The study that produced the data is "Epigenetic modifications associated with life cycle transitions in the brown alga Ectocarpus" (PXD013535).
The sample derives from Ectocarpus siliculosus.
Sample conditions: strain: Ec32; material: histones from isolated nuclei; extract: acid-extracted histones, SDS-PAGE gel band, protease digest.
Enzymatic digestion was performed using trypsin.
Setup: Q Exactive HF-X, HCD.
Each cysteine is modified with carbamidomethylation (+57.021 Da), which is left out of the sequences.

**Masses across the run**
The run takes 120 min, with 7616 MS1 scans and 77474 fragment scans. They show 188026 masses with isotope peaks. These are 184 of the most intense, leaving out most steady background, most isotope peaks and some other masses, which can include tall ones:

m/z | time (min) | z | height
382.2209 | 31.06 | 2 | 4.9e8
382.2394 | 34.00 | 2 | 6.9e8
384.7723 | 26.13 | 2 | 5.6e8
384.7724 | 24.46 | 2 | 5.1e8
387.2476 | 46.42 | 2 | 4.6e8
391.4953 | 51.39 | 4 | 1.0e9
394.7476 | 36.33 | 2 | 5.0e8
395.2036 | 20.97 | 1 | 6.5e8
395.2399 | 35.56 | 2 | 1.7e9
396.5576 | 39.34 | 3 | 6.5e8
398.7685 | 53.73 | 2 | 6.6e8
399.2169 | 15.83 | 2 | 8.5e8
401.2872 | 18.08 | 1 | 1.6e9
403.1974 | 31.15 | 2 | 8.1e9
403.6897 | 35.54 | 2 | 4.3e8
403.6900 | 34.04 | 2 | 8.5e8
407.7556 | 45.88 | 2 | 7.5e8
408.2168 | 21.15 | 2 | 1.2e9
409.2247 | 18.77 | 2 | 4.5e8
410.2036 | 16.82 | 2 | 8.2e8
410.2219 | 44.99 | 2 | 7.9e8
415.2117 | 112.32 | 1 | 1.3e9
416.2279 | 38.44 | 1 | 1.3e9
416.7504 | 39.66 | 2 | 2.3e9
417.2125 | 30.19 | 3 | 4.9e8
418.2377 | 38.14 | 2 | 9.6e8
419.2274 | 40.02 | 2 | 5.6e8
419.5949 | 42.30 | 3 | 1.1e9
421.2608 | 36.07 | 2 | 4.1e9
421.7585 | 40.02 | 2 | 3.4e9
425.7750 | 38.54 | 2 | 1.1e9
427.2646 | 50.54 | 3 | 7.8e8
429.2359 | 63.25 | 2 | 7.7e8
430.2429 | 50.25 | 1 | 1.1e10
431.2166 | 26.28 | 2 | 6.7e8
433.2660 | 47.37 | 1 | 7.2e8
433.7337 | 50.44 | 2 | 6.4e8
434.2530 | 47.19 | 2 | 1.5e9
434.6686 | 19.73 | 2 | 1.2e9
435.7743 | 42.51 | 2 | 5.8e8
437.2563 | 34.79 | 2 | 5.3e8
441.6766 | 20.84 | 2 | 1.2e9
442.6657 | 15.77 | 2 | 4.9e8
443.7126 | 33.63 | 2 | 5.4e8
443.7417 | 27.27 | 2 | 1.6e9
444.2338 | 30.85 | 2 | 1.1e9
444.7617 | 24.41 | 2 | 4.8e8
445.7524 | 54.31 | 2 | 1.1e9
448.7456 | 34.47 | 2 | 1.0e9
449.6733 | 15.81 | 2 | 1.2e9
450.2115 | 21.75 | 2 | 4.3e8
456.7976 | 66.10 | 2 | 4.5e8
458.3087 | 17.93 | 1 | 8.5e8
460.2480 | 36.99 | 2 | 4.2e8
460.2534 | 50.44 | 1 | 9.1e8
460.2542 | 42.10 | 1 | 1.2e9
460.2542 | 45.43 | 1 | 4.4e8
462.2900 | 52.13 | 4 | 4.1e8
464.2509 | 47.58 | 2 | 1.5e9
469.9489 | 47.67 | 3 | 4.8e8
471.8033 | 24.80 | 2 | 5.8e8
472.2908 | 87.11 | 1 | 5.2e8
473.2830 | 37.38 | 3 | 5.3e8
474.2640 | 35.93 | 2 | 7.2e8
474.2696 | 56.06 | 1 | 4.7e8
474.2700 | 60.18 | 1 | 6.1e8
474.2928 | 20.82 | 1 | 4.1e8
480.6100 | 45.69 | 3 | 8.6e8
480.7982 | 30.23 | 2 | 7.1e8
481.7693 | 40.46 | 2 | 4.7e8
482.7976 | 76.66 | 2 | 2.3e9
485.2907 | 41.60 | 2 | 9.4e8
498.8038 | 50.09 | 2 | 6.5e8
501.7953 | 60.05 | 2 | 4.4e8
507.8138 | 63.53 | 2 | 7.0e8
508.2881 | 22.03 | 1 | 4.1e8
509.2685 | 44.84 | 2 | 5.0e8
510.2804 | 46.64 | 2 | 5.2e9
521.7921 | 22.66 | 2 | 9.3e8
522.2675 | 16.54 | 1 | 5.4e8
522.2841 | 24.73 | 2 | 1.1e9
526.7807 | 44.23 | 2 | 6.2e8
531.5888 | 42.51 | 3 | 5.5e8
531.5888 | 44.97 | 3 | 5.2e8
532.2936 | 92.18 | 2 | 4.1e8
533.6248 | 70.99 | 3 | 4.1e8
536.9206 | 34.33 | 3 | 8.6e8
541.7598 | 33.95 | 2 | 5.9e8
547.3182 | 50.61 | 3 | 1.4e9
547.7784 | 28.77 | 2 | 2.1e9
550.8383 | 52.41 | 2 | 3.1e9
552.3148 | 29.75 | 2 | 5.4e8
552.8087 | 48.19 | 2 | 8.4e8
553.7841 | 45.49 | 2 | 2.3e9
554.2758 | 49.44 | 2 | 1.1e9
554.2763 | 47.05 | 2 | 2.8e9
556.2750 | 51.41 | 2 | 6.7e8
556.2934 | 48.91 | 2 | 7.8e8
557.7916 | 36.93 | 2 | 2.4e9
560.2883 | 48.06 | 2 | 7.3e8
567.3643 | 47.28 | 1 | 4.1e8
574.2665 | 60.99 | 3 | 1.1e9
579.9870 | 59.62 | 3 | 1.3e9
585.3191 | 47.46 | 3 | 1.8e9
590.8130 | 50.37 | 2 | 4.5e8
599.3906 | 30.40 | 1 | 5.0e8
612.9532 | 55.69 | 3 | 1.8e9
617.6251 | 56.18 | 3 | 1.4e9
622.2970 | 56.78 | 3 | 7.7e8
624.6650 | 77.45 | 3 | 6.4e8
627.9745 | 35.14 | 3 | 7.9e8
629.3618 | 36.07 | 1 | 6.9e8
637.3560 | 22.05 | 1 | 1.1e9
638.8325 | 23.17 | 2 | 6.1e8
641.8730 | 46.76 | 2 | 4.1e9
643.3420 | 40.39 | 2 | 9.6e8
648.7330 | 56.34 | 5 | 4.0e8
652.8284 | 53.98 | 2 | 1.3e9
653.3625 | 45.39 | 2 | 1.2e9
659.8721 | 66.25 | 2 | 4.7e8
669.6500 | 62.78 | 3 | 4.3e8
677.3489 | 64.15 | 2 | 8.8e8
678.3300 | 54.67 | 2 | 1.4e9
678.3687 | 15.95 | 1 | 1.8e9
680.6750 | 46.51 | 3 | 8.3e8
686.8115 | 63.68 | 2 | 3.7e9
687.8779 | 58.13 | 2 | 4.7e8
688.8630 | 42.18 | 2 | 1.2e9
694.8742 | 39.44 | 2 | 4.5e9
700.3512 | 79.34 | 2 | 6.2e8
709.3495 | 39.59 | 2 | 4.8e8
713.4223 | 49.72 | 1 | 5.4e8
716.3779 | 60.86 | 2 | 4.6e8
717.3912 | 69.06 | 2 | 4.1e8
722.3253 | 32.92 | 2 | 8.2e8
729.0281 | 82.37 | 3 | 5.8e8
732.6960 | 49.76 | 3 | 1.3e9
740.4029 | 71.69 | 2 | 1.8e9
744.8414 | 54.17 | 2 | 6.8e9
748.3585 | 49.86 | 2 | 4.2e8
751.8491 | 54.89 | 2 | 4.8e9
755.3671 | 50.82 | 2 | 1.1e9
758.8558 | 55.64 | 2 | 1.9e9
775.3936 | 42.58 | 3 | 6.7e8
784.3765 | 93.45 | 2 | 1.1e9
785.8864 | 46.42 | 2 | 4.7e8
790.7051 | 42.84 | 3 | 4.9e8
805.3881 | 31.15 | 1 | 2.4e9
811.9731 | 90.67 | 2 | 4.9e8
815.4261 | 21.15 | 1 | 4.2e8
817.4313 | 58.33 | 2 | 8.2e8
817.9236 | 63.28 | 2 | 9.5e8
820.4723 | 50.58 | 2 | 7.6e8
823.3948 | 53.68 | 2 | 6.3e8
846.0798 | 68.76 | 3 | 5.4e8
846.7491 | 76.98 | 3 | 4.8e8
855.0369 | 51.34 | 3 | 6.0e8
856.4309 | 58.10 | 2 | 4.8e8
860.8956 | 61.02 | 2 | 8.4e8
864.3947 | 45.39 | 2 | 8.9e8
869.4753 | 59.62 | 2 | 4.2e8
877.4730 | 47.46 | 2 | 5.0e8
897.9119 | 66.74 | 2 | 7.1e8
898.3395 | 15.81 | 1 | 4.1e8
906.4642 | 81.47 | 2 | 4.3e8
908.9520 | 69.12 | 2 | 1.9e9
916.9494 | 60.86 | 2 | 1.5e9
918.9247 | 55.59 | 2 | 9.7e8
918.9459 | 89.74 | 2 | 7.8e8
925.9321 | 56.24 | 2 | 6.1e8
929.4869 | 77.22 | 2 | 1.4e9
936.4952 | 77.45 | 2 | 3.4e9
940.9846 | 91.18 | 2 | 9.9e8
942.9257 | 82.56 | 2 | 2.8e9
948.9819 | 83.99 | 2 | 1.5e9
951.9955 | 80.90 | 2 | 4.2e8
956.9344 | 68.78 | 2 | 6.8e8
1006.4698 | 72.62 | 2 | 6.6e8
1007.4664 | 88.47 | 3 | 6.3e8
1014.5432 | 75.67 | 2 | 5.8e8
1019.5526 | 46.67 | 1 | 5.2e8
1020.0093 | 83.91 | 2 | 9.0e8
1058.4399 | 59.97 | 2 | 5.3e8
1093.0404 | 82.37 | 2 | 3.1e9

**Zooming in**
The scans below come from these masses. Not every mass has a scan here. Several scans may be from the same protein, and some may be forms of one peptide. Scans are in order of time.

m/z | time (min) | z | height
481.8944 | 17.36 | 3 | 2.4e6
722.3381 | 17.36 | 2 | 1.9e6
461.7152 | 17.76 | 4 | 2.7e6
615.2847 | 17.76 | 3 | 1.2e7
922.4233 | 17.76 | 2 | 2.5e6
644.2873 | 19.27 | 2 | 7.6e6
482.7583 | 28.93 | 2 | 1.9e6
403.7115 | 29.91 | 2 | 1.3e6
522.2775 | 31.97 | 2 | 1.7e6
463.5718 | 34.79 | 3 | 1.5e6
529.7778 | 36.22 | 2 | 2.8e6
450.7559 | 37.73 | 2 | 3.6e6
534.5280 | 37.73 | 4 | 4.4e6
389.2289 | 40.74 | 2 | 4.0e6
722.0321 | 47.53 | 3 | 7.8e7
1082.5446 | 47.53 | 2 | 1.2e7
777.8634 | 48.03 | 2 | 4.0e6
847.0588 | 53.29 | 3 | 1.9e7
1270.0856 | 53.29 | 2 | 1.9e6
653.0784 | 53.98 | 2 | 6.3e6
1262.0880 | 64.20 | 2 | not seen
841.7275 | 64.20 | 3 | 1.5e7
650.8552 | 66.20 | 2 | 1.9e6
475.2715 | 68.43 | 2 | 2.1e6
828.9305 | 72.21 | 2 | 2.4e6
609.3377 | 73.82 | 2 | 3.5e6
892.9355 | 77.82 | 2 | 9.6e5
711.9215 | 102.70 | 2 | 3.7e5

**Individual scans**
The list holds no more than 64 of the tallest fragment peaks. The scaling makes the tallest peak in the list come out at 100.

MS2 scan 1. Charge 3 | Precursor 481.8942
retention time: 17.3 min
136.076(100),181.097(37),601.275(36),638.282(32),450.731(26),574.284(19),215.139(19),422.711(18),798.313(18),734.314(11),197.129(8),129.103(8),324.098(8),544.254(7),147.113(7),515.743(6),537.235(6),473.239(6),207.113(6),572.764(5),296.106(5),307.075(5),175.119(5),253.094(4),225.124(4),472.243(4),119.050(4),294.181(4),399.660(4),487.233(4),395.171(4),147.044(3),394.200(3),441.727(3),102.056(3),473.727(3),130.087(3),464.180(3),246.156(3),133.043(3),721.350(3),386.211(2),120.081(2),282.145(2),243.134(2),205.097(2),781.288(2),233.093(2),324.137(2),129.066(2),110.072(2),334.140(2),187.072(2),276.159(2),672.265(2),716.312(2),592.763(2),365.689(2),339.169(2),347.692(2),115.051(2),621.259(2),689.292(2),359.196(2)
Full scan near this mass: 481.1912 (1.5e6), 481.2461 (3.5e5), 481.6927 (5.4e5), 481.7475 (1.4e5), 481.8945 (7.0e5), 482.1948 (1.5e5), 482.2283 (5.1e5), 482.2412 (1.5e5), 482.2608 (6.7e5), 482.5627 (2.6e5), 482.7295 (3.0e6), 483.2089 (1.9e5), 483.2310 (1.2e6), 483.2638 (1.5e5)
Annotated peaks: 175.119 y1, 365.689 y9(2+), 394.200 y10(2+), 422.711 y11(2+), 487.233 y12(2+), 515.743 y13(2+), 544.254 y14(2+), 572.764 y15(2+), 601.275 y16(2+), 243.134 b2, 592.763 y16-NH3(2+), 225.124 b2-H2O, 282.145 b3-H2O, 339.169 b4-H2O, 102.056 a1, 215.139 a2
ID: EIGGGGEGGGGGGGGGRR
Confidence: 99%
Protein: RRM domain-containing protein (Esi_0283_0009, D8LK87)

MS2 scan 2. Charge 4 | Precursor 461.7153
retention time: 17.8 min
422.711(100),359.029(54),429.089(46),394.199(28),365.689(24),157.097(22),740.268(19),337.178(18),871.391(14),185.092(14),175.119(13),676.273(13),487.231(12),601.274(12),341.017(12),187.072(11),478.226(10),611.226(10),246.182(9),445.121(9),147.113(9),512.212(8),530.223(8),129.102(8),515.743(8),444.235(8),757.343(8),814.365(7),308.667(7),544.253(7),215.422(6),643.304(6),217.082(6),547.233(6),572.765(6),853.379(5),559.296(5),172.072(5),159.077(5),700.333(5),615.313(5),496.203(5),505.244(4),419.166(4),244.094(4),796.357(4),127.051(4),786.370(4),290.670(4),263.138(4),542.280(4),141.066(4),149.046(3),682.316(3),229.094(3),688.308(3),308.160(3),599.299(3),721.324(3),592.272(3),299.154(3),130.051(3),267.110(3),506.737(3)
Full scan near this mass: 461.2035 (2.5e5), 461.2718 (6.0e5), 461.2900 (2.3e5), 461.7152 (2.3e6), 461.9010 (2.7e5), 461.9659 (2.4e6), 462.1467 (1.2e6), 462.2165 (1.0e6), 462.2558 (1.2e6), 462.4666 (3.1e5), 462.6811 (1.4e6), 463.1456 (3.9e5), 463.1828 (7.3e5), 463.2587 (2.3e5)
Relative to scan 1, this peptide measures about 400.17 Da heavier. Shared peaks include scan 1's y9(2+), y10(2+), y11(2+), y12(2+), y13(2+), y14(2+), y15(2+) and y16(2+). Moved by the same mass: that scan's b2 to 643.304 (b5 here).
Annotated peaks: 175.119 y1, 308.667 y7(2+), 337.178 y8(2+), 365.689 y9(2+), 394.199 y10(2+), 263.138 y10(3+), 422.711 y11(2+), 487.231 y12(2+), 515.743 y13(2+), 544.253 y14(2+), 572.765 y15(2+), 601.274 y16(2+), 530.223 b4, 643.304 b5, 700.333 b6, 757.343 b7, 814.365 b8, 871.391 b9, 542.280 y6-NH3, 599.299 y7-NH3, 478.226 y12-H2O(2+), 506.737 y13-H2O(2+), 592.272 y16-H2O(2+), 512.212 b4-H2O, 682.316 b6-H2O, 796.357 b8-H2O, 853.379 b9-H2O, 217.082 a2, 615.313 a5, 786.370 a8, 159.077 int GE-CO, 172.072 int GGG, 187.072 int GE, 229.094 int GGGG, 244.094 int GGE
ID: EDREIGGGGEGGGGGGGGGRR
Confidence: 99%
Protein: RRM domain-containing protein (Esi_0283_0009, D8LK87)

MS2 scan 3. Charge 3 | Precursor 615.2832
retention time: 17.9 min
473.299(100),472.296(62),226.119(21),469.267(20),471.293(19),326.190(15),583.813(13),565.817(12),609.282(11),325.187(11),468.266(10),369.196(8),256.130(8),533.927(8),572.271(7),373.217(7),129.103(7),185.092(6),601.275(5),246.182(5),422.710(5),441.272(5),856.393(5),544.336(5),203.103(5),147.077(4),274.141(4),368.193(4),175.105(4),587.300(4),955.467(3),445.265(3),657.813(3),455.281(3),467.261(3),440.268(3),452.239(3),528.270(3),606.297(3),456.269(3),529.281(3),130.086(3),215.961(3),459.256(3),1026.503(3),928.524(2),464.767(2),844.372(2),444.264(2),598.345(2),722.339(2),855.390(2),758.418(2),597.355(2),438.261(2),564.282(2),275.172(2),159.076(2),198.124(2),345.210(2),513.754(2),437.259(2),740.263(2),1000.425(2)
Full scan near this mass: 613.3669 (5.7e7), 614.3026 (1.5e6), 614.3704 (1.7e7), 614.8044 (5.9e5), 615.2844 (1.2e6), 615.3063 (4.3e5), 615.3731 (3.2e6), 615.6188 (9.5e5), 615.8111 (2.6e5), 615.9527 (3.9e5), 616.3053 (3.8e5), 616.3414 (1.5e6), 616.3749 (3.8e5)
Annotated peaks: 445.265 y4, 422.710 y11(2+), 601.275 y16(2+), 657.813 y17(2+), 722.339 y18(2+), 533.927 y19(3+), 572.271 y20(3+), 1000.425 b10, 609.282 parent-H2O(3+)
ID: EDREIGGGGEGGGGGGGGGRR
Confidence: 90%
Protein: RRM domain-containing protein (Esi_0283_0009, D8LK87)

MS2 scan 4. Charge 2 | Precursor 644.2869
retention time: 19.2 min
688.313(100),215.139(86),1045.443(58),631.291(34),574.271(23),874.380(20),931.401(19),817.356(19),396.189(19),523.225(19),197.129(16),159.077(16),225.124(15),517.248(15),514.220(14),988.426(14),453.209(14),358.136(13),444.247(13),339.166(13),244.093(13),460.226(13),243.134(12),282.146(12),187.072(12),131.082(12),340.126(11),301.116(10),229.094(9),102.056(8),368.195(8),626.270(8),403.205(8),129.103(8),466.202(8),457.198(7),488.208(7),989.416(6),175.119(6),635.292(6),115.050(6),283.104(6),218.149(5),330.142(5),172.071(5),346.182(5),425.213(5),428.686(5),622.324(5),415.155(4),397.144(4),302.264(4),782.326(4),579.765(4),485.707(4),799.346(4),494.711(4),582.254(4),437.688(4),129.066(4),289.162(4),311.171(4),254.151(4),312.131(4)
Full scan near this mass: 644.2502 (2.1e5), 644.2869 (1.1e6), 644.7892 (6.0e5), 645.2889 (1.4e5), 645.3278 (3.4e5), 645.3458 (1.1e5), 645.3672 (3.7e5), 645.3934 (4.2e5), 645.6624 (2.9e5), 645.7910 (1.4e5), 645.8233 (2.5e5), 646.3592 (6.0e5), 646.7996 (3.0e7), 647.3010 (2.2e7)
Compared with scan 1, this peptide measures about 156.10 Da lighter. Shared peaks include that scan's b2 and y1. Shifted by that mass, divided by the ion's charge: scan 1's y13(2+) to 437.688 (y12(2+) here), y14(2+) to 466.202 (y13(2+) here), y15(2+) to 494.711 (y14(2+) here), y16(2+) to 523.225 (y15(2+) here).
Annotated peaks: 175.119 y1, 289.162 y3, 346.182 y4, 403.205 y5, 460.226 y6, 517.248 y7, 574.271 y8, 631.291 y9, 688.313 y10, 817.356 y11, 874.380 y12, 437.688 y12(2+), 931.401 y13, 466.202 y13(2+), 988.426 y14, 494.711 y14(2+), 1045.443 y15, 523.225 y15(2+), 579.765 y16(2+), 243.134 b2, 799.346 y11-H2O, 428.686 y12-H2O(2+), 457.198 y13-H2O(2+), 485.707 y14-H2O(2+), 514.220 y15-H2O(2+), 225.124 b2-H2O, 282.146 b3-H2O, 339.166 b4-H2O, 396.189 b5-H2O, 453.209 b6-H2O, 582.254 b7-H2O, 102.056 a1, 215.139 a2, 115.050 int GG, 159.077 int GE-CO, 172.071 int GGG, 187.072 int GE, 229.094 int GGGG, 244.093 int GGE, 301.116 int GGGE
ID: EIGGGGEGGGGGGGGGR
Confidence: 99%
Protein: RRM domain-containing protein (Esi_0283_0009, D8LK87)

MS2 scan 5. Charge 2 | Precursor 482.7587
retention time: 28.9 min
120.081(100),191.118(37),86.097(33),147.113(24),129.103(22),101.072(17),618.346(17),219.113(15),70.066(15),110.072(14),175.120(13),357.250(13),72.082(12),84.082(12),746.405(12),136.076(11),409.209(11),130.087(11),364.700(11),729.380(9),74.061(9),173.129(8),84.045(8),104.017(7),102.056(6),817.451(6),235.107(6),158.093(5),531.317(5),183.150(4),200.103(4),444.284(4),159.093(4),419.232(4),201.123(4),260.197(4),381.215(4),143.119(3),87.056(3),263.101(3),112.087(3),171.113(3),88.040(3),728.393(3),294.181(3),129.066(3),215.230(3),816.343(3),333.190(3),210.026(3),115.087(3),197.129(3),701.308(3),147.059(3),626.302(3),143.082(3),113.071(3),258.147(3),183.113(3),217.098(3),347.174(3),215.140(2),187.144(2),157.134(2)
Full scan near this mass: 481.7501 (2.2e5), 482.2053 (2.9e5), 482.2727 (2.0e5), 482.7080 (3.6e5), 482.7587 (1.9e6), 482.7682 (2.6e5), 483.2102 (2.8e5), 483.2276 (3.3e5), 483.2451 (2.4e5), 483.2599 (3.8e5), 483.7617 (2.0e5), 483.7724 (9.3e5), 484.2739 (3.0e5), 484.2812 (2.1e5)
Annotated peaks: 147.113 y1, 260.197 y2, 357.250 y3, 444.284 y4, 531.317 y5, 618.346 y6, 746.405 y7, 219.113 b2, 347.174 b3, 129.103 y1-H2O, 130.087 y1-NH3, 728.393 y7-H2O, 729.380 y7-NH3, 364.700 y7-H2O(2+), 191.118 a2, 200.103 int AQ, 70.066 immonium P, 84.045 immonium Q-NH3, 84.082 immonium K-NH3, 86.097 immonium L/I, 101.072 immonium Q, 120.081 immonium F
ID: FAQSSSPIK
Confidence: 99%
Protein: Thiazole synthase (thiG, D1J777)

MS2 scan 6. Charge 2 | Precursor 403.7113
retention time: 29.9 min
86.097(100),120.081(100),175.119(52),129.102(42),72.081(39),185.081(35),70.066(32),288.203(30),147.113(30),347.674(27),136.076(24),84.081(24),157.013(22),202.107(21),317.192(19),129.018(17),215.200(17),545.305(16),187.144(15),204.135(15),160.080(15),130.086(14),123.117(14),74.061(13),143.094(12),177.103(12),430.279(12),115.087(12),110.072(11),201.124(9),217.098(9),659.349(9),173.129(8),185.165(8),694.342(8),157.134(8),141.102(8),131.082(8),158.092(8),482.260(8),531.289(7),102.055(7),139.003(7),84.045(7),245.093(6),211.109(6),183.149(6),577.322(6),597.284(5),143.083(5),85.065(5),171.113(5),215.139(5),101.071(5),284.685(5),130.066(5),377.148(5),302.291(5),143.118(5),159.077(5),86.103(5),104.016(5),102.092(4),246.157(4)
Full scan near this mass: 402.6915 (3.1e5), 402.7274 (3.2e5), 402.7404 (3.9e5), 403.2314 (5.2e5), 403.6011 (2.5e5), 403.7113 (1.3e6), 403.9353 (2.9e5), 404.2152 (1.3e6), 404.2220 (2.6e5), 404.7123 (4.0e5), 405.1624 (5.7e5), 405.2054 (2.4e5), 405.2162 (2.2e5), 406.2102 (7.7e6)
Annotated peaks: 175.119 y1, 246.157 y2, 317.192 y3, 430.279 y4, 545.305 y5, 659.349 y6, 377.148 b3, 158.092 y1-NH3, 245.093 b2-NH3, 86.097 immonium L/I, 120.081 immonium F
ID: FNDLAAR
Confidence: 99%
Protein: VDE lipocalin domain-containing protein (VDR, D7FSB2)

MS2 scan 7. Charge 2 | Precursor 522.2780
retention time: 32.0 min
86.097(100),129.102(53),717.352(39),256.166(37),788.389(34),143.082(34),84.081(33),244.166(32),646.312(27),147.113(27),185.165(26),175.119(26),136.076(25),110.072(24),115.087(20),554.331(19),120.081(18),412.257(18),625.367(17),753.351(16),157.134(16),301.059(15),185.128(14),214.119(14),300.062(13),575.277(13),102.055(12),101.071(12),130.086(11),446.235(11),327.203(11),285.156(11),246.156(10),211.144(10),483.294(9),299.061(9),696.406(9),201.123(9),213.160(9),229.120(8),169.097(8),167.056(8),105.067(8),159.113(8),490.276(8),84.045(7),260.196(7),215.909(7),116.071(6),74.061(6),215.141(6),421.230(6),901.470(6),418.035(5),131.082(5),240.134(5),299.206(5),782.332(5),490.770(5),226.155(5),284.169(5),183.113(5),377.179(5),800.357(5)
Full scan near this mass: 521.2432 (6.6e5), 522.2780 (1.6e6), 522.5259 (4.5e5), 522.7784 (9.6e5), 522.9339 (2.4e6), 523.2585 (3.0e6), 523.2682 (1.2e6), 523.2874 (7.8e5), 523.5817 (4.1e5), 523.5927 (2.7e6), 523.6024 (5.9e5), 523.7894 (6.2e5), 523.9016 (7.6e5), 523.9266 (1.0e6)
Annotated peaks: 175.119 y1, 246.156 y2, 446.235 y4, 575.277 y5, 646.312 y6, 717.352 y7, 788.389 y8, 901.470 y9, 143.082 b2, 256.166 b3, 327.203 b4, 115.087 a2, 299.206 a4, 214.119 int AAA, 84.045 immonium E-H2O, 86.097 immonium L/I, 102.055 immonium E
ID: AALAAAEAEAR
Confidence: 99%
Protein: Similar to Uncharacterized protein conserved in bacteria with a cystatin-like fold (Esi_0027_0134, D7FUG0)

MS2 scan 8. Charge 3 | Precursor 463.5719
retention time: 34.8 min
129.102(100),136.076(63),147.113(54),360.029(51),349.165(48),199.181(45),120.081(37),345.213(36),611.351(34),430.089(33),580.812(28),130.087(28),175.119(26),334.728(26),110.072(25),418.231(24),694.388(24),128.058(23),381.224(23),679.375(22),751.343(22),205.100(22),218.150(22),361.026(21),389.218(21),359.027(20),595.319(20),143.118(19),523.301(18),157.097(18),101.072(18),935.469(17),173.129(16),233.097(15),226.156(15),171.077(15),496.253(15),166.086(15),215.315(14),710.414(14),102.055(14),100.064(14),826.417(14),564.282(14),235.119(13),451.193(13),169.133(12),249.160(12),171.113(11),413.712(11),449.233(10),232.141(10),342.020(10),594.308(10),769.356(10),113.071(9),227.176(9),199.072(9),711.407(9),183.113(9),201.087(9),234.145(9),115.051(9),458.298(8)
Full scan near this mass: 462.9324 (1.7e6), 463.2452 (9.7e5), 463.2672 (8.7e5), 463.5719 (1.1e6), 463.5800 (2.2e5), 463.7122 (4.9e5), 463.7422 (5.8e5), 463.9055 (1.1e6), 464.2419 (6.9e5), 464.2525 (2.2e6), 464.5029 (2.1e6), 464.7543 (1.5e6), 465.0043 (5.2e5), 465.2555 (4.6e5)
Annotated peaks: 147.113 y1, 381.224 y3, 826.417 y7, 413.712 y7(2+), 449.233 y8(2+), 129.102 y1-H2O, 130.087 y1-NH3, 199.072 b2-NH3, 101.072 a1, 110.072 immonium H, 136.076 immonium Y
ID: QSYLAGQM[Oxidation]IPHK
Confidence: 45%
Protein: Thiazole synthase (thiG, D1J777), if the peptide is right

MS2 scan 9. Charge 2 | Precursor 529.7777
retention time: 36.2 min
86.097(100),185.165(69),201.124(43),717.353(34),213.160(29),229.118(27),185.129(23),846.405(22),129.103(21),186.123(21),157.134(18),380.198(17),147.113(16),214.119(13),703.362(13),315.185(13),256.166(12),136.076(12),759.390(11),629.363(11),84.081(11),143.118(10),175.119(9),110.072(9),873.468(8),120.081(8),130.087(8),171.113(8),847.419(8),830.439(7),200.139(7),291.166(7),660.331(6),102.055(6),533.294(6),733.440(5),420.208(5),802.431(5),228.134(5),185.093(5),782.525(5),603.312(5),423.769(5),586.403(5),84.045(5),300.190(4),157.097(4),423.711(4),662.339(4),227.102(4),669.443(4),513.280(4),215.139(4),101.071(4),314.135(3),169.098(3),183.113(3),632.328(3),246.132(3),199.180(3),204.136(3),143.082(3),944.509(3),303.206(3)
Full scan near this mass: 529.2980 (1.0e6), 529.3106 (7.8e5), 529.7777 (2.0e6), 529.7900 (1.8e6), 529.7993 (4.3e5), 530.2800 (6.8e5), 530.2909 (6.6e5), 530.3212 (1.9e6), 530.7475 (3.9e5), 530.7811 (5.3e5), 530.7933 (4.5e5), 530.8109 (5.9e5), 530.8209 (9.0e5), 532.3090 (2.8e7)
Annotated peaks: 147.113 y1, 603.312 y6, 660.331 y7, 717.353 y8, 830.439 y9, 229.118 b2, 129.103 y1-H2O, 130.087 y1-NH3, 201.124 a2, 228.134 int IGG, 84.081 immonium K-NH3, 86.097 immonium L/I
ID: DLIGGPNSGTK
Confidence: 99%
Protein: VDE lipocalin domain-containing protein (VDR, D7FSB2)
Further peaks fit a co-eluting peptide: VISPEIESGK (2+), giving 204.136 y2, 213.160 b2, 291.166 y3, 300.190 b3, 420.208 y4, 533.294 y5, 662.339 y6, 759.390 y7

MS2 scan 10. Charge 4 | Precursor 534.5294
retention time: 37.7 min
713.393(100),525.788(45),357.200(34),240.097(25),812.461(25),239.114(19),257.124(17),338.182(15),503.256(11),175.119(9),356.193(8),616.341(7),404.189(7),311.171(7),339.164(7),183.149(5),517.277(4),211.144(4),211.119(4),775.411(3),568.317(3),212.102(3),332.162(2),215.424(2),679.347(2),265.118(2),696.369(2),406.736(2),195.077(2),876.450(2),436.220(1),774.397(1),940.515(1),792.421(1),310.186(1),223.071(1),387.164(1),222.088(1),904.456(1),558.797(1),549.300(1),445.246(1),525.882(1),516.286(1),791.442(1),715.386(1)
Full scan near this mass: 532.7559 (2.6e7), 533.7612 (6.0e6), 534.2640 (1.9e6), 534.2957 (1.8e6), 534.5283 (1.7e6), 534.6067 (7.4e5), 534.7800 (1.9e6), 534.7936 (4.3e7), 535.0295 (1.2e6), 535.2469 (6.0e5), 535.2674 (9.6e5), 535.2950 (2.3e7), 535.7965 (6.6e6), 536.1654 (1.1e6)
Annotated peaks: nothing assigned
ID: none found
Several fragments fit a peptide of similar m/z: QQVPLVNDR (2+), giving 175.119 y1, 257.124 b2, 356.193 b3, 404.189 y3, 503.256 y4, 616.341 y5, 713.393 y6, 812.461 y7, 940.515 y8

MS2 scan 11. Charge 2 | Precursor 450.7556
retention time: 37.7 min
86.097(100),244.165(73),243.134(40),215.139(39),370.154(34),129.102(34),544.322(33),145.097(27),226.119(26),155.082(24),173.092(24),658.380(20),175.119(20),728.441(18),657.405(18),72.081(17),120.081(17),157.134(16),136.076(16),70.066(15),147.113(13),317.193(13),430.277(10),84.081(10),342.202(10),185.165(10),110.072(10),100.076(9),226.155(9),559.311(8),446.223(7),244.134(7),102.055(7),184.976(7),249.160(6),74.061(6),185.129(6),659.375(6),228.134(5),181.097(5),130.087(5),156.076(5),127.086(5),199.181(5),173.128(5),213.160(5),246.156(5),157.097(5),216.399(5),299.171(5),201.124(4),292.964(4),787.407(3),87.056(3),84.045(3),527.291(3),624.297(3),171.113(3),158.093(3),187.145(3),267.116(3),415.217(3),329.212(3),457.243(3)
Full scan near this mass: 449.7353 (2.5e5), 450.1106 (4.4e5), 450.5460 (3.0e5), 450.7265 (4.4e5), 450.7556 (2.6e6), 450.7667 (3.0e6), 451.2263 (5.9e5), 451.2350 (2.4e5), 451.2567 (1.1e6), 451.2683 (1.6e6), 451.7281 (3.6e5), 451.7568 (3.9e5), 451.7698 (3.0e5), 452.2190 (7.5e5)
Annotated peaks: 147.113 y1, 244.165 y2, 446.223 y4, 559.311 y5, 658.380 y6, 787.407 y7, 243.134 b2, 342.202 b3, 129.102 y1-H2O, 130.087 y1-NH3, 226.155 y2-H2O, 215.139 a2, 173.128 int IS-CO, 185.165 int VI-CO, 201.124 int IS, 213.160 int VI, 415.217 int VISD, 70.066 immonium P, 72.081 immonium V, 84.045 immonium E-H2O, 84.081 immonium K-NH3, 86.097 immonium L/I, 102.055 immonium E
ID: LEVISDPK
Confidence: 99%
Protein: Thiazole synthase (thiG, D1J777)
Further peaks fit a co-eluting peptide: ATALNLAAR (2+), giving 173.092 b2, 175.119 y1, 246.156 y2, 317.193 y3, 430.277 y4, 544.322 y5, 657.405 y6, 728.441 y7

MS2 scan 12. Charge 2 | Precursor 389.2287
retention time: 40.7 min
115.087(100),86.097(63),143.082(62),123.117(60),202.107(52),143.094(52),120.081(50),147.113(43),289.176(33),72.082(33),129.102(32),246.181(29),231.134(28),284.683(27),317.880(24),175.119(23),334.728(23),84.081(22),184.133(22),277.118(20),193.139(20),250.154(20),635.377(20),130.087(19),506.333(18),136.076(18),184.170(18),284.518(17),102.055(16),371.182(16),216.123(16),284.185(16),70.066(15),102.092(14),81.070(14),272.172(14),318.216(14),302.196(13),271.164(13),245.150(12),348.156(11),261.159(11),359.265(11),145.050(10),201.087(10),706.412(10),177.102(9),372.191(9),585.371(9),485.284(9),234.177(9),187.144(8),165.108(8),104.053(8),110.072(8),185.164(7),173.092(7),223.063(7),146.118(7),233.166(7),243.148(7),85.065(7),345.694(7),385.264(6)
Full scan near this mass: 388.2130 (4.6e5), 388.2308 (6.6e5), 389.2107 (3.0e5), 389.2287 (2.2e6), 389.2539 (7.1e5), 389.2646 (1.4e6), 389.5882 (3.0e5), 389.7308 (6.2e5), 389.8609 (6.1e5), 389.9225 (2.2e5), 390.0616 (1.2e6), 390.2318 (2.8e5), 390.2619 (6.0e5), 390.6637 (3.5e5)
Annotated peaks: 147.113 y1, 246.181 y2, 359.265 y3, 506.333 y4, 635.377 y5, 706.412 y6, 143.082 b2, 129.102 y1-H2O, 130.087 y1-NH3, 115.087 a2, 348.156 int AEF, 72.082 immonium V, 84.081 immonium K-NH3, 86.097 immonium L/I, 102.055 immonium E, 120.081 immonium F
ID: AAEFLVK
Confidence: 99%
Protein: Thiazole synthase (thiG, D1J777)

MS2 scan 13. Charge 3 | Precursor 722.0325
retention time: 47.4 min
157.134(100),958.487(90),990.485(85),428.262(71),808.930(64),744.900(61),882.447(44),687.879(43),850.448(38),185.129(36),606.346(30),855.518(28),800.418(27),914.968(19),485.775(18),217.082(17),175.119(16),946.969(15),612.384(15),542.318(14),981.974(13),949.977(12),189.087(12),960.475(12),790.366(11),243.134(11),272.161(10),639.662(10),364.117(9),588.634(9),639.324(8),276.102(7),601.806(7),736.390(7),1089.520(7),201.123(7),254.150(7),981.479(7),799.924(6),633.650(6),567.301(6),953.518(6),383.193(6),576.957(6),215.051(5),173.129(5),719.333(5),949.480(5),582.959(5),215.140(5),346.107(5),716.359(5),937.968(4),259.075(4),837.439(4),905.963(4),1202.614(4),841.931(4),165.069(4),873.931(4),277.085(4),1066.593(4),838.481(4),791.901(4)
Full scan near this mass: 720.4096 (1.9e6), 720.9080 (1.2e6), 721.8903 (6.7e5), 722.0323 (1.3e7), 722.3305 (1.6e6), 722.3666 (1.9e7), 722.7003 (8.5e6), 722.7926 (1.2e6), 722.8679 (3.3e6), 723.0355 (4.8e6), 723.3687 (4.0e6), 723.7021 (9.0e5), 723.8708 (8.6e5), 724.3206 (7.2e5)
Annotated peaks: 175.119 y1, 612.384 y5, 855.518 y7, 428.262 y7(2+), 485.775 y8(2+), 542.318 y9(2+), 606.346 y10(2+), 687.879 y11(2+), 744.900 y12(2+), 808.930 y13(2+), 882.447 y14(2+), 946.969 y15(2+), 990.485 y16(2+), 185.129 b2, 272.161 b3, 953.518 y8-NH3, 1066.593 y9-NH3, 736.390 y12-NH3(2+), 799.924 y13-H2O(2+), 800.418 y13-NH3(2+), 850.448 y14-CH4SO(2+), 873.931 y14-NH3(2+), 914.968 y15-CH4SO(2+), 937.968 y15-H2O(2+), 958.487 y16-CH4SO(2+), 981.479 y16-H2O(2+), 981.974 y16-NH3(2+), 254.150 b3-H2O, 383.193 b4-H2O, 157.134 a2, 716.359 parent-NH3(3+), 173.129 int IS-CO, 189.087 int SE-CO, 201.123 int IS, 217.082 int SE, 259.075 int EM[Oxidation]-H2O, 276.102 int M[Oxidation]Q, 277.085 int EM[Oxidation], 346.107 int SEM[Oxidation]-H2O, 364.117 int SEM[Oxidation]
ID: AISEM[Oxidation]QNYQIDSRPIQVR
Confidence: 99%
Protein: RRM domain-containing protein (Esi_0283_0009, D8LK87)

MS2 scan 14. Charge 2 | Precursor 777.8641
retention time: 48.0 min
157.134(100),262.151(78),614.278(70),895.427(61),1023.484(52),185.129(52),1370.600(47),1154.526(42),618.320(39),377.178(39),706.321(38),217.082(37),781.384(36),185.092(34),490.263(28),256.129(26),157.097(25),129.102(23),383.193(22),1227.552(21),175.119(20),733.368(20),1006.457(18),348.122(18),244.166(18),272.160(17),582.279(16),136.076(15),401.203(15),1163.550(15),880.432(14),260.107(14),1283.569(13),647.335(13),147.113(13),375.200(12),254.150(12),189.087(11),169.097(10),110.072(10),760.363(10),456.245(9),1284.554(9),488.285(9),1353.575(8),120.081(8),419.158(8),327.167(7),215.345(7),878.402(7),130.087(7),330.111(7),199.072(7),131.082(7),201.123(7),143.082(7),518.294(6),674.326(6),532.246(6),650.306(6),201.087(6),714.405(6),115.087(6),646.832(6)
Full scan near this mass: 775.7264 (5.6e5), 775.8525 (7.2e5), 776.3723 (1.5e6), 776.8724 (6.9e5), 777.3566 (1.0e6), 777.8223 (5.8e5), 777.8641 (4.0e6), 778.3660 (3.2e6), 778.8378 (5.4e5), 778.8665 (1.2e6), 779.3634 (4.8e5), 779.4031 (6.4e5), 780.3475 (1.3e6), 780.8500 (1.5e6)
Against scan 13, this peptide measures about 609.36 Da lighter. Recurring here: that scan's b2, b3 and y1.
Annotated peaks: 175.119 y1, 262.151 y2, 377.178 y3, 490.263 y4, 618.320 y5, 781.384 y6, 895.427 y7, 1023.484 y8, 1154.526 y9, 1283.569 y10, 1370.600 y11, 185.129 b2, 272.160 b3, 401.203 b4, 532.246 b5, 878.402 y7-NH3, 1006.457 y8-NH3, 1353.575 y11-NH3, 254.150 b3-H2O, 383.193 b4-H2O, 157.134 a2, 244.166 a3, 189.087 int SE-CO, 199.072 int SE-H2O, 201.123 int IS, 217.082 int SE, 260.107 int MQ, 330.111 int SEM-H2O, 348.122 int SEM, 136.076 immonium Y
ID: AISEMQNYQIDSR
Confidence: 99%
Protein: RRM domain-containing protein (Esi_0283_0009, D8LK87)

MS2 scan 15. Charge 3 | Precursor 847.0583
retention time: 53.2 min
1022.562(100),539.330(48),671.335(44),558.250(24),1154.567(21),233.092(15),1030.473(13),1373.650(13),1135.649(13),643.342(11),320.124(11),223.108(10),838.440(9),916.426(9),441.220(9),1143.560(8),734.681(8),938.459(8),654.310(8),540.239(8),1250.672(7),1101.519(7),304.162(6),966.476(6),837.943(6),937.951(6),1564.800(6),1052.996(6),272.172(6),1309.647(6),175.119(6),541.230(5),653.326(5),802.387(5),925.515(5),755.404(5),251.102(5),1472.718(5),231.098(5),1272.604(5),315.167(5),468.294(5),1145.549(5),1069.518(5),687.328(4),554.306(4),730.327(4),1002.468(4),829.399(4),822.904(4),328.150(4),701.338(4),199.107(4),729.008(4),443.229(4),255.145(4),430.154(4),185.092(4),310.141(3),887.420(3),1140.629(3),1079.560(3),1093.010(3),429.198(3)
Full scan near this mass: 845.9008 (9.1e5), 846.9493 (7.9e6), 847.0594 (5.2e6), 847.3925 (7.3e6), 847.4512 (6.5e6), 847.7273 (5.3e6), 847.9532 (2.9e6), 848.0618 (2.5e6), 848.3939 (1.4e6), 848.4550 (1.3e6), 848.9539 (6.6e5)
Annotated peaks: 175.119 y1, 304.162 y2, 441.220 y3, 554.306 y4, 701.338 y5, 802.387 y6, 916.426 y7, 1030.473 y8, 1143.560 y9, 1272.604 y10, 1373.650 y11, 687.328 y11(2+), 1472.718 y12, 822.904 y14(2+), 887.420 y15(2+), 937.951 y16(2+), 1002.468 y17(2+), 1052.996 y18(2+), 1101.519 y19(2+), 734.681 y19(3+), 251.102 b2, 966.476 y8-CH4SO, 1079.560 y9-CH4SO, 1309.647 y11-CH4SO, 1069.518 y19-CH4SO(2+), 1093.010 y19-NH3(2+), 233.092 b2-H2O, 320.124 b3-H2O, 223.108 a2, 310.141 a3, 328.150 int PTE, 429.198 int PTET, 938.459 y16(2+) iso1
ID: YSSPTETETAVTELNNTM[Oxidation]LHER
Confidence: 99%
Protein: RRM domain-containing protein (Esi_0283_0009, D8LK87)
Further peaks fit a co-eluting peptide: KGEQDIPGLTDAPVPR (2+), giving 272.172 y2, 315.167 b3, 468.294 y4, 539.330 y5, 558.250 b5, 671.335 b6, 755.404 y7, 925.515 y9, 1022.562 y10, 1135.649 y11, 1154.567 b11, 1250.672 y12, 1564.800 y15

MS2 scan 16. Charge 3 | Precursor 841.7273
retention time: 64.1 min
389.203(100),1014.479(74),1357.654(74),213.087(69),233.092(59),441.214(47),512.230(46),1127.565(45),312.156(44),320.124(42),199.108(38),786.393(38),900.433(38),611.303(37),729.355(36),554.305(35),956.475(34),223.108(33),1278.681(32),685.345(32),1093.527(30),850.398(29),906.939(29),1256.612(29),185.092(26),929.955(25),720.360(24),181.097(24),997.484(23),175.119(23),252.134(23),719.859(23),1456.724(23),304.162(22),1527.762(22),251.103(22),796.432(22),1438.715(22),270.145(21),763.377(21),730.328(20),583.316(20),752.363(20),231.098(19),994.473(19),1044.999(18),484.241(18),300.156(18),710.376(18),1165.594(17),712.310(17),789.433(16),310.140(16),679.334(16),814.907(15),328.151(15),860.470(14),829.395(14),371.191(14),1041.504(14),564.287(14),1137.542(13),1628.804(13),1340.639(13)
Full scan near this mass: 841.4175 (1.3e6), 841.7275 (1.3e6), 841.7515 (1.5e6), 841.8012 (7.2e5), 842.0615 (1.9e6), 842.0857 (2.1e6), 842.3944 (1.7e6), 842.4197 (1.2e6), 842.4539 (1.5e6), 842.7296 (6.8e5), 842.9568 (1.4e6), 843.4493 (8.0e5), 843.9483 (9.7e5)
Compared with scan 15, the neutral mass is about 15.99 Da lighter. Shared peaks include that scan's b2, y1, y2 and y4. Shifted by that mass: that scan's y5 to 685.345, y6 to 786.393, y7 to 900.433, y8 to 1014.479, y9 to 1127.565.
Annotated peaks: 175.119 y1, 304.162 y2, 554.305 y4, 685.345 y5, 786.393 y6, 900.433 y7, 1014.479 y8, 1127.565 y9, 564.287 y9(2+), 1256.612 y10, 1357.654 y11, 679.334 y11(2+), 1456.724 y12, 1527.762 y13, 1628.804 y14, 814.907 y14(2+), 929.955 y16(2+), 994.473 y17(2+), 1044.999 y18(2+), 1093.527 y19(2+), 729.355 y19(3+), 251.103 b2, 1340.639 y11-NH3, 1438.715 y12-H2O, 719.859 y12-H2O(2+), 233.092 b2-H2O, 320.124 b3-H2O, 223.108 a2, 310.140 a3, 181.097 int PT-H2O, 185.092 int SP, 199.108 int PT, 213.087 int TE-H2O, 231.098 int TE, 328.151 int PTE, 720.360 y12-H2O(2+) iso1
ID: YSSPTETETAVTELNNTMLHER
Confidence: 99%
Protein: RRM domain-containing protein (Esi_0283_0009, D8LK87)

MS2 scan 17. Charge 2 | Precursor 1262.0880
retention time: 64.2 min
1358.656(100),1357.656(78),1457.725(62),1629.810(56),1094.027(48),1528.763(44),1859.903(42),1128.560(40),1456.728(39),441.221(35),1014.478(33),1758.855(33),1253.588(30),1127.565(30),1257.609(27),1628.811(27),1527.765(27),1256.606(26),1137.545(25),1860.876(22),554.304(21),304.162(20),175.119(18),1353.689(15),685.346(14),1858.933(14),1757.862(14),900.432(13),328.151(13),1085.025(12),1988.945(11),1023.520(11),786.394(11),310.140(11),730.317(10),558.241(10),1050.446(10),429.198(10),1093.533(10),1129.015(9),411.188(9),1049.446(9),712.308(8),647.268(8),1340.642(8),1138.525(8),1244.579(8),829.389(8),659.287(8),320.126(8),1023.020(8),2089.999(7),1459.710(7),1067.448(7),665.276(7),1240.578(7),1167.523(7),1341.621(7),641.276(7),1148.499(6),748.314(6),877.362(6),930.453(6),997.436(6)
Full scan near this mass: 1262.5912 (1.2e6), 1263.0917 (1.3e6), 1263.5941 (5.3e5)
The same neutral mass as scan 16, at another charge and at about the same time. Shared peaks include scan 16's y8, y9, y10, y11, y12, y13, y14 and y19(2+).
Annotated peaks: 175.119 y1, 304.162 y2, 441.221 y3, 554.304 y4, 685.346 y5, 786.394 y6, 900.432 y7, 1014.478 y8, 1127.565 y9, 1256.606 y10, 1357.656 y11, 1456.728 y12, 1527.765 y13, 1628.811 y14, 1757.862 y15, 1093.533 y19(2+), 665.276 b6, 1067.448 b10, 1340.642 y11-NH3, 1085.025 y19-NH3(2+), 320.126 b3-H2O, 647.268 b6-H2O, 748.314 b7-H2O, 877.362 b8-H2O, 1049.446 b10-H2O, 1148.499 b11-H2O, 310.140 a3, 1253.588 parent-NH3(2+), 328.151 int PTE, 429.198 int PTET, 558.241 int PTETE, 659.287 int PTETET, 1050.446 b10-H2O iso1, 1128.560 y9 iso1, 1257.609 y10 iso1, 1358.656 y11 iso1, 1457.725 y12 iso1, 1528.763 y13 iso1
ID: YSSPTETETAVTELNNTMLHER
Confidence: 99%
Protein: RRM domain-containing protein (Esi_0283_0009, D8LK87)

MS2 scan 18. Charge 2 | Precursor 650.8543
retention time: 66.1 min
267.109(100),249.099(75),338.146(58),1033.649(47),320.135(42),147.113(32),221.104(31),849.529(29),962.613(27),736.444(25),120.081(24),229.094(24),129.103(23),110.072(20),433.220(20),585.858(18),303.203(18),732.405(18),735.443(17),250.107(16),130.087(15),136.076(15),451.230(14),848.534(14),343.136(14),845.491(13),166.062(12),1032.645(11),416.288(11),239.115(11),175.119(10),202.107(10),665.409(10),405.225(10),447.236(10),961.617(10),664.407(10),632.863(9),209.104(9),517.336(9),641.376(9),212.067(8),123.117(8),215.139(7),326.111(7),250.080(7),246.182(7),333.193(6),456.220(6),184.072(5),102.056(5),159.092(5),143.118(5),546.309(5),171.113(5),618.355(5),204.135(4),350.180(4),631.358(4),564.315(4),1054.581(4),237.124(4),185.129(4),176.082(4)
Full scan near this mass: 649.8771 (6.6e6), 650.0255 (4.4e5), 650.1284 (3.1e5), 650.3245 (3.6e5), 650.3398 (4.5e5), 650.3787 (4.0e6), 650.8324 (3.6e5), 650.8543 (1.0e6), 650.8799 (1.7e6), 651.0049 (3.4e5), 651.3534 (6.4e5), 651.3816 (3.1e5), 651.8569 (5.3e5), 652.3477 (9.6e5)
Annotated peaks: 147.113 y1, 333.193 y2, 447.236 y3, 631.358 y5, 732.405 y6, 845.491 y7, 229.094 b2, 343.136 b3, 456.220 b4, 129.103 y1-H2O, 130.087 y1-NH3, 212.067 b2-NH3, 326.111 b3-NH3, 159.092 immonium W
ID: NNNLITAINWK
Confidence: 99%
Protein: Thiazole synthase (thiG, D1J777)
Further peaks fit a co-eluting peptide: EHALLAFTLGVK (2+), giving 246.182 y2, 267.109 b2, 303.203 y3, 338.146 b3, 416.288 y4, 451.230 b4, 517.336 y5, 564.315 b5, 664.407 y6, 735.443 y7, 1032.645 y10

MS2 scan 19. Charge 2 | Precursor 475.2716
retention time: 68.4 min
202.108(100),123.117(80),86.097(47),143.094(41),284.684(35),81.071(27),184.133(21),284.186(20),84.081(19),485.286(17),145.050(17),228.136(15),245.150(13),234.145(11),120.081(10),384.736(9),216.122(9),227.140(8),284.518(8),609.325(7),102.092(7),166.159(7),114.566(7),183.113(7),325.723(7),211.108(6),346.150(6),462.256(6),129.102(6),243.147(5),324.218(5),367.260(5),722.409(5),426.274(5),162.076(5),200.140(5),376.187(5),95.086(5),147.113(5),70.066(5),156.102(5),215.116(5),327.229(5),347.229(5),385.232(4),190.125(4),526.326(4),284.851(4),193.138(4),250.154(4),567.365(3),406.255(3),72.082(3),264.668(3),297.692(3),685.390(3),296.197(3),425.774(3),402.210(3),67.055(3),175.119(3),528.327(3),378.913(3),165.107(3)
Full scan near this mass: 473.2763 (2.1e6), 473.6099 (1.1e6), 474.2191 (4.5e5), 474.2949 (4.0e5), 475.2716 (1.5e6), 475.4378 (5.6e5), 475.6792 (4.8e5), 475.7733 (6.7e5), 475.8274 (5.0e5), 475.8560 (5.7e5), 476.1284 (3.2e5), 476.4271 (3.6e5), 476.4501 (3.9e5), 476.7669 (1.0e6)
Annotated peaks: 147.113 y1, 234.145 y2, 347.229 y3, 462.256 y4, 609.325 y5, 722.409 y6, 228.136 b2, 129.102 y1-H2O, 211.108 b2-NH3, 200.140 a2, 84.081 immonium K-NH3, 86.097 immonium L/I, 120.081 immonium F
ID: LNLFDISK
Confidence: 99%
Protein: Thiazole synthase (thiG, D1J777)

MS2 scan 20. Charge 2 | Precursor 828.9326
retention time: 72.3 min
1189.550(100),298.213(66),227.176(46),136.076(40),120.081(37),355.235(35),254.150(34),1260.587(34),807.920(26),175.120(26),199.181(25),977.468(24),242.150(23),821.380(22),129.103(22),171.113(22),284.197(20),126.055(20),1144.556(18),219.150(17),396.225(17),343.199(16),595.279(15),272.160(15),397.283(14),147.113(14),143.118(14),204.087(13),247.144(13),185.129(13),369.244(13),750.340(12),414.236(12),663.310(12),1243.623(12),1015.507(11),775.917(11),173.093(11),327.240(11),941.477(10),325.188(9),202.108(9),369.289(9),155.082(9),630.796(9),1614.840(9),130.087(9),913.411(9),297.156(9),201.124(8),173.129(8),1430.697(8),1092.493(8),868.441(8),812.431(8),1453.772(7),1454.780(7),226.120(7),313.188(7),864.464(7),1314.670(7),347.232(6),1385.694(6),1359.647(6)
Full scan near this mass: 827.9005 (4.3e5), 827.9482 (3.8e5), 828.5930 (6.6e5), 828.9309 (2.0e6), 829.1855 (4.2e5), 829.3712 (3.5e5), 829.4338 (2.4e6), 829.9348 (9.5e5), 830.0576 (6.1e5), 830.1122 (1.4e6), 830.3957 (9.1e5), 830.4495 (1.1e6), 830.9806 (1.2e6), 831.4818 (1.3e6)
Annotated peaks: 175.120 y1, 663.310 y5, 750.340 y6, 821.380 y7, 977.468 y9, 1092.493 y10, 1189.550 y11, 595.279 y11(2+), 1260.587 y12, 630.796 y12(2+), 1359.647 y13, 1430.697 y14, 227.176 b2, 298.213 b3, 397.283 b4, 199.181 a2, 369.289 a4, 143.118 int AV-CO, 171.113 int AV, 185.129 int LA, 242.150 int AVA, 284.197 int LAV, 355.235 int LAVA, 120.081 immonium F
ID: ILAVAPDGVASPFEDR
Confidence: 99%
Protein: VDE lipocalin domain-containing protein (VDR, D7FSB2)

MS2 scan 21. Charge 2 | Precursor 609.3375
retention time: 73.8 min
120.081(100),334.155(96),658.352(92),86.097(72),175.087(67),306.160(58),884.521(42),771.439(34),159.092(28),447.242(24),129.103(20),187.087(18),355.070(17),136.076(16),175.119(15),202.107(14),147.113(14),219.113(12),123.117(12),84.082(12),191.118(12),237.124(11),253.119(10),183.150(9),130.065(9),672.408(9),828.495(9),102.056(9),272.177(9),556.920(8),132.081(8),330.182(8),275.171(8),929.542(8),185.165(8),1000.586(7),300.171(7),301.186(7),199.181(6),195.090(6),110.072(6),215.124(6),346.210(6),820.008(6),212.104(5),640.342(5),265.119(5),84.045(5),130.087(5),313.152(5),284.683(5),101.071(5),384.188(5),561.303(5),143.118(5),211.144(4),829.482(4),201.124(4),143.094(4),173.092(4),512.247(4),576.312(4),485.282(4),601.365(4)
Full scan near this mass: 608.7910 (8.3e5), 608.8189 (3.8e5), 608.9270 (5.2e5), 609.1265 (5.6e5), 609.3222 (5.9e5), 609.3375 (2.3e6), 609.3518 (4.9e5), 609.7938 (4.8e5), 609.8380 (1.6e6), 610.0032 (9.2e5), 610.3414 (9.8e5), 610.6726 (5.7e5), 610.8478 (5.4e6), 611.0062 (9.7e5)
Annotated peaks: 147.113 y1, 275.171 y3, 346.210 y4, 561.303 y6, 658.352 y7, 771.439 y8, 884.521 y9, 334.155 b2, 447.242 b3, 129.103 y1-H2O, 130.087 y1-NH3, 201.124 y2-NH3, 215.124 y5-H2O(2+), 640.342 y7-H2O, 306.160 a2, 173.092 int TA, 183.150 int LP-CO, 211.144 int LP, 212.104 int PN, 272.177 int WL-CO, 300.171 int WL, 313.152 int PNT, 384.188 int PNTA, 512.247 int PNTAGA, 84.082 immonium K-NH3, 86.097 immonium L/I, 120.081 immonium F, 159.092 immonium W
ID: FWLLPNTAGAK
Confidence: 99%
Protein: Thiazole synthase (thiG, D1J777)
Further peaks fit a co-eluting peptide: AFATGVAALLER (2+), giving 175.119 y1, 219.113 b2, 601.365 y5, 672.408 y6, 828.495 y8, 929.542 y9, 1000.586 y10

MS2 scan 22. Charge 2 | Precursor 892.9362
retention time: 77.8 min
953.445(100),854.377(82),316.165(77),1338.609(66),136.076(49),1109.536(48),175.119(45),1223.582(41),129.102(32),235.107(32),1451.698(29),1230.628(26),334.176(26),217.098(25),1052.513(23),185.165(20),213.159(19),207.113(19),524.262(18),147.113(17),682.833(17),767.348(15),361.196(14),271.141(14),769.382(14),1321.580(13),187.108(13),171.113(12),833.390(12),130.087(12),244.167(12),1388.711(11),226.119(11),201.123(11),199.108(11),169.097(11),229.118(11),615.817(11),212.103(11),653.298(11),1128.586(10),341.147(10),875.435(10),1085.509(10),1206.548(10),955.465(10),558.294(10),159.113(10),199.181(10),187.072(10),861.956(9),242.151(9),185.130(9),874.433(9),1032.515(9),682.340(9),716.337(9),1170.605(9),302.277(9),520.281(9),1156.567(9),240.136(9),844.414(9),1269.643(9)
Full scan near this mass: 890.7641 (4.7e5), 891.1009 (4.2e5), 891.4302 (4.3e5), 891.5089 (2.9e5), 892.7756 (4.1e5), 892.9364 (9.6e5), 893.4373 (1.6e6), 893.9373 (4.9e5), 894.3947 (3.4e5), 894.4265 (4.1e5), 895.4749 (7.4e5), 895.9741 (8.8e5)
Annotated peaks: 175.119 y1, 361.196 y2, 524.262 y3, 653.298 y4, 767.348 y5, 854.377 y6, 953.445 y7, 1052.513 y8, 1109.536 y9, 1223.582 y10, 1338.609 y11, 1451.698 y12, 235.107 b2, 334.176 b3, 1206.548 y10-NH3, 1321.580 y11-NH3, 217.098 b2-H2O, 316.165 b3-H2O, 207.113 a2, 159.113 int SV-CO, 169.097 int SV-H2O, 185.165 int VL-CO, 187.108 int SV, 201.123 int LD-CO, 213.159 int VL, 229.118 int LD, 271.141 int NGV, 136.076 immonium Y
ID: FSVLDNGVVSNEYWR
Confidence: 99%
Protein: VDE lipocalin domain-containing protein (VDR, D7FSB2)

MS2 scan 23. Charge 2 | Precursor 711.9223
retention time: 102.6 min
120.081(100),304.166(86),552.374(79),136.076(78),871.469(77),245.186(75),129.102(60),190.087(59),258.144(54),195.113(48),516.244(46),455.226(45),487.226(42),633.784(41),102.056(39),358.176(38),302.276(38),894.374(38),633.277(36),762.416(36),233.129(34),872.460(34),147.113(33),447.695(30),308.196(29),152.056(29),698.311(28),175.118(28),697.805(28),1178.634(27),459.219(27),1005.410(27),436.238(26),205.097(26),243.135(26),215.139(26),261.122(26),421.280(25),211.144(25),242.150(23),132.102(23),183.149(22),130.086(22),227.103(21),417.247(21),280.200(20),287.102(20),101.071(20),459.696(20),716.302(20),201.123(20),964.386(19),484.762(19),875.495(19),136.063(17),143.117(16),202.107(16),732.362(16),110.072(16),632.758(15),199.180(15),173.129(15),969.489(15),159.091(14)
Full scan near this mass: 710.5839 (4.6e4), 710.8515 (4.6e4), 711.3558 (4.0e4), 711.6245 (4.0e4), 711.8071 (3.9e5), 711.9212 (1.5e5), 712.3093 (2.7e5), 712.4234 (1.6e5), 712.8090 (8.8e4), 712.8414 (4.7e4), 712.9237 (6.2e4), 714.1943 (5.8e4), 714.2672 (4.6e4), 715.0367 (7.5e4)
Annotated peaks: 132.102 y1, 245.186 y2, 552.374 y5, 205.097 b2, 304.166 b3, 417.247 b4, 871.469 b8, 308.196 int PPI, 421.280 int PPII, 455.226 int PTQQ, 101.071 immonium Q, 120.081 immonium F
ID: FGVLPTQQPPIIL
Confidence: 99%
Protein: Nucleolar protein 10 (Esi_0236_0008, D7FSK9)

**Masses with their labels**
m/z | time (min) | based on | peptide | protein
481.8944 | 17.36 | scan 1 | EIGGGGEGGGGGGGGGRR | RRM domain-containing protein (D8LK87)
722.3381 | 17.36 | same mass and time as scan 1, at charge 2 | EIGGGGEGGGGGGGGGRR | RRM domain-containing protein (D8LK87)
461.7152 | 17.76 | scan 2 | EDREIGGGGEGGGGGGGGGRR | RRM domain-containing protein (D8LK87)
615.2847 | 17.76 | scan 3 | EDREIGGGGEGGGGGGGGGRR | RRM domain-containing protein (D8LK87)
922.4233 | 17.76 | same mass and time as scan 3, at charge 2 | EDREIGGGGEGGGGGGGGGRR | RRM domain-containing protein (D8LK87)
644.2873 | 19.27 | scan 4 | EIGGGGEGGGGGGGGGR | RRM domain-containing protein (D8LK87)
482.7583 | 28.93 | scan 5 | FAQSSSPIK | thiG
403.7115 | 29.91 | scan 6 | FNDLAAR | VDR
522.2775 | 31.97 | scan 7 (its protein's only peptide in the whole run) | AALAAAEAEAR | Similar to Uncharacterized protein conserved in bacteria with a cystatin-like fold (D7FUG0) (rests on one peptide)
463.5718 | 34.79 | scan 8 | QSYLAGQM[Oxidation]IPHK (only a guess) | thiG, if the peptide is right
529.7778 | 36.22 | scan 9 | DLIGGPNSGTK | VDR
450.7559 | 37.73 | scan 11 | LEVISDPK | thiG
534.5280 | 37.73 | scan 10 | unlabelled | -
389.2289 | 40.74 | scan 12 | AAEFLVK | thiG
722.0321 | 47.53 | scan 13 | AISEM[Oxidation]QNYQIDSRPIQVR | RRM domain-containing protein (D8LK87)
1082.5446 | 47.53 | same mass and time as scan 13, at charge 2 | AISEM[Oxidation]QNYQIDSRPIQVR | RRM domain-containing protein (D8LK87)
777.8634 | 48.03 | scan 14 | AISEMQNYQIDSR | RRM domain-containing protein (D8LK87)
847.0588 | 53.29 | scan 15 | YSSPTETETAVTELNNTM[Oxidation]LHER | RRM domain-containing protein (D8LK87)
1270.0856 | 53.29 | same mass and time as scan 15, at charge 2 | YSSPTETETAVTELNNTM[Oxidation]LHER | RRM domain-containing protein (D8LK87)
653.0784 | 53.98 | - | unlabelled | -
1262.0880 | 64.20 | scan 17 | YSSPTETETAVTELNNTMLHER | RRM domain-containing protein (D8LK87)
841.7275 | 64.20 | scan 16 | YSSPTETETAVTELNNTMLHER | RRM domain-containing protein (D8LK87)
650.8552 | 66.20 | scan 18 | NNNLITAINWK | thiG
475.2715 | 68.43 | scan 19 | LNLFDISK | thiG
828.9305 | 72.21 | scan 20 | ILAVAPDGVASPFEDR | VDR
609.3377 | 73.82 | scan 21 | FWLLPNTAGAK | thiG
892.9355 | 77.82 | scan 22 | FSVLDNGVVSNEYWR | VDR
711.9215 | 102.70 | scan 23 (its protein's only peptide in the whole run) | FGVLPTQQPPIIL | Nucleolar protein 10 (D7FSK9) (rests on one peptide)

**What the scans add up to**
- Scans 1, 2, 3, 4, 13, 14, 15, 16 and 17: 6 peptides of RRM domain-containing protein (Esi_0283_0009, D8LK87). These scans cover residues 193-231 and 332-353 of its 362 residues.
- Scans 5, 11, 12, 18, 19 and 21: 6 peptides of Thiazole synthase (thiG, D1J777). These scans cover residues 50-68, 70-80, 109-116, 128-134 and 254-262 of its 272 residues. Scan 8 may belong here too.
- Scans 6, 9, 20 and 22: 4 peptides of VDE lipocalin domain-containing protein (VDR, D7FSB2). These scans cover residues 30-45, 92-98, 165-175 and 397-411 of its 501 residues.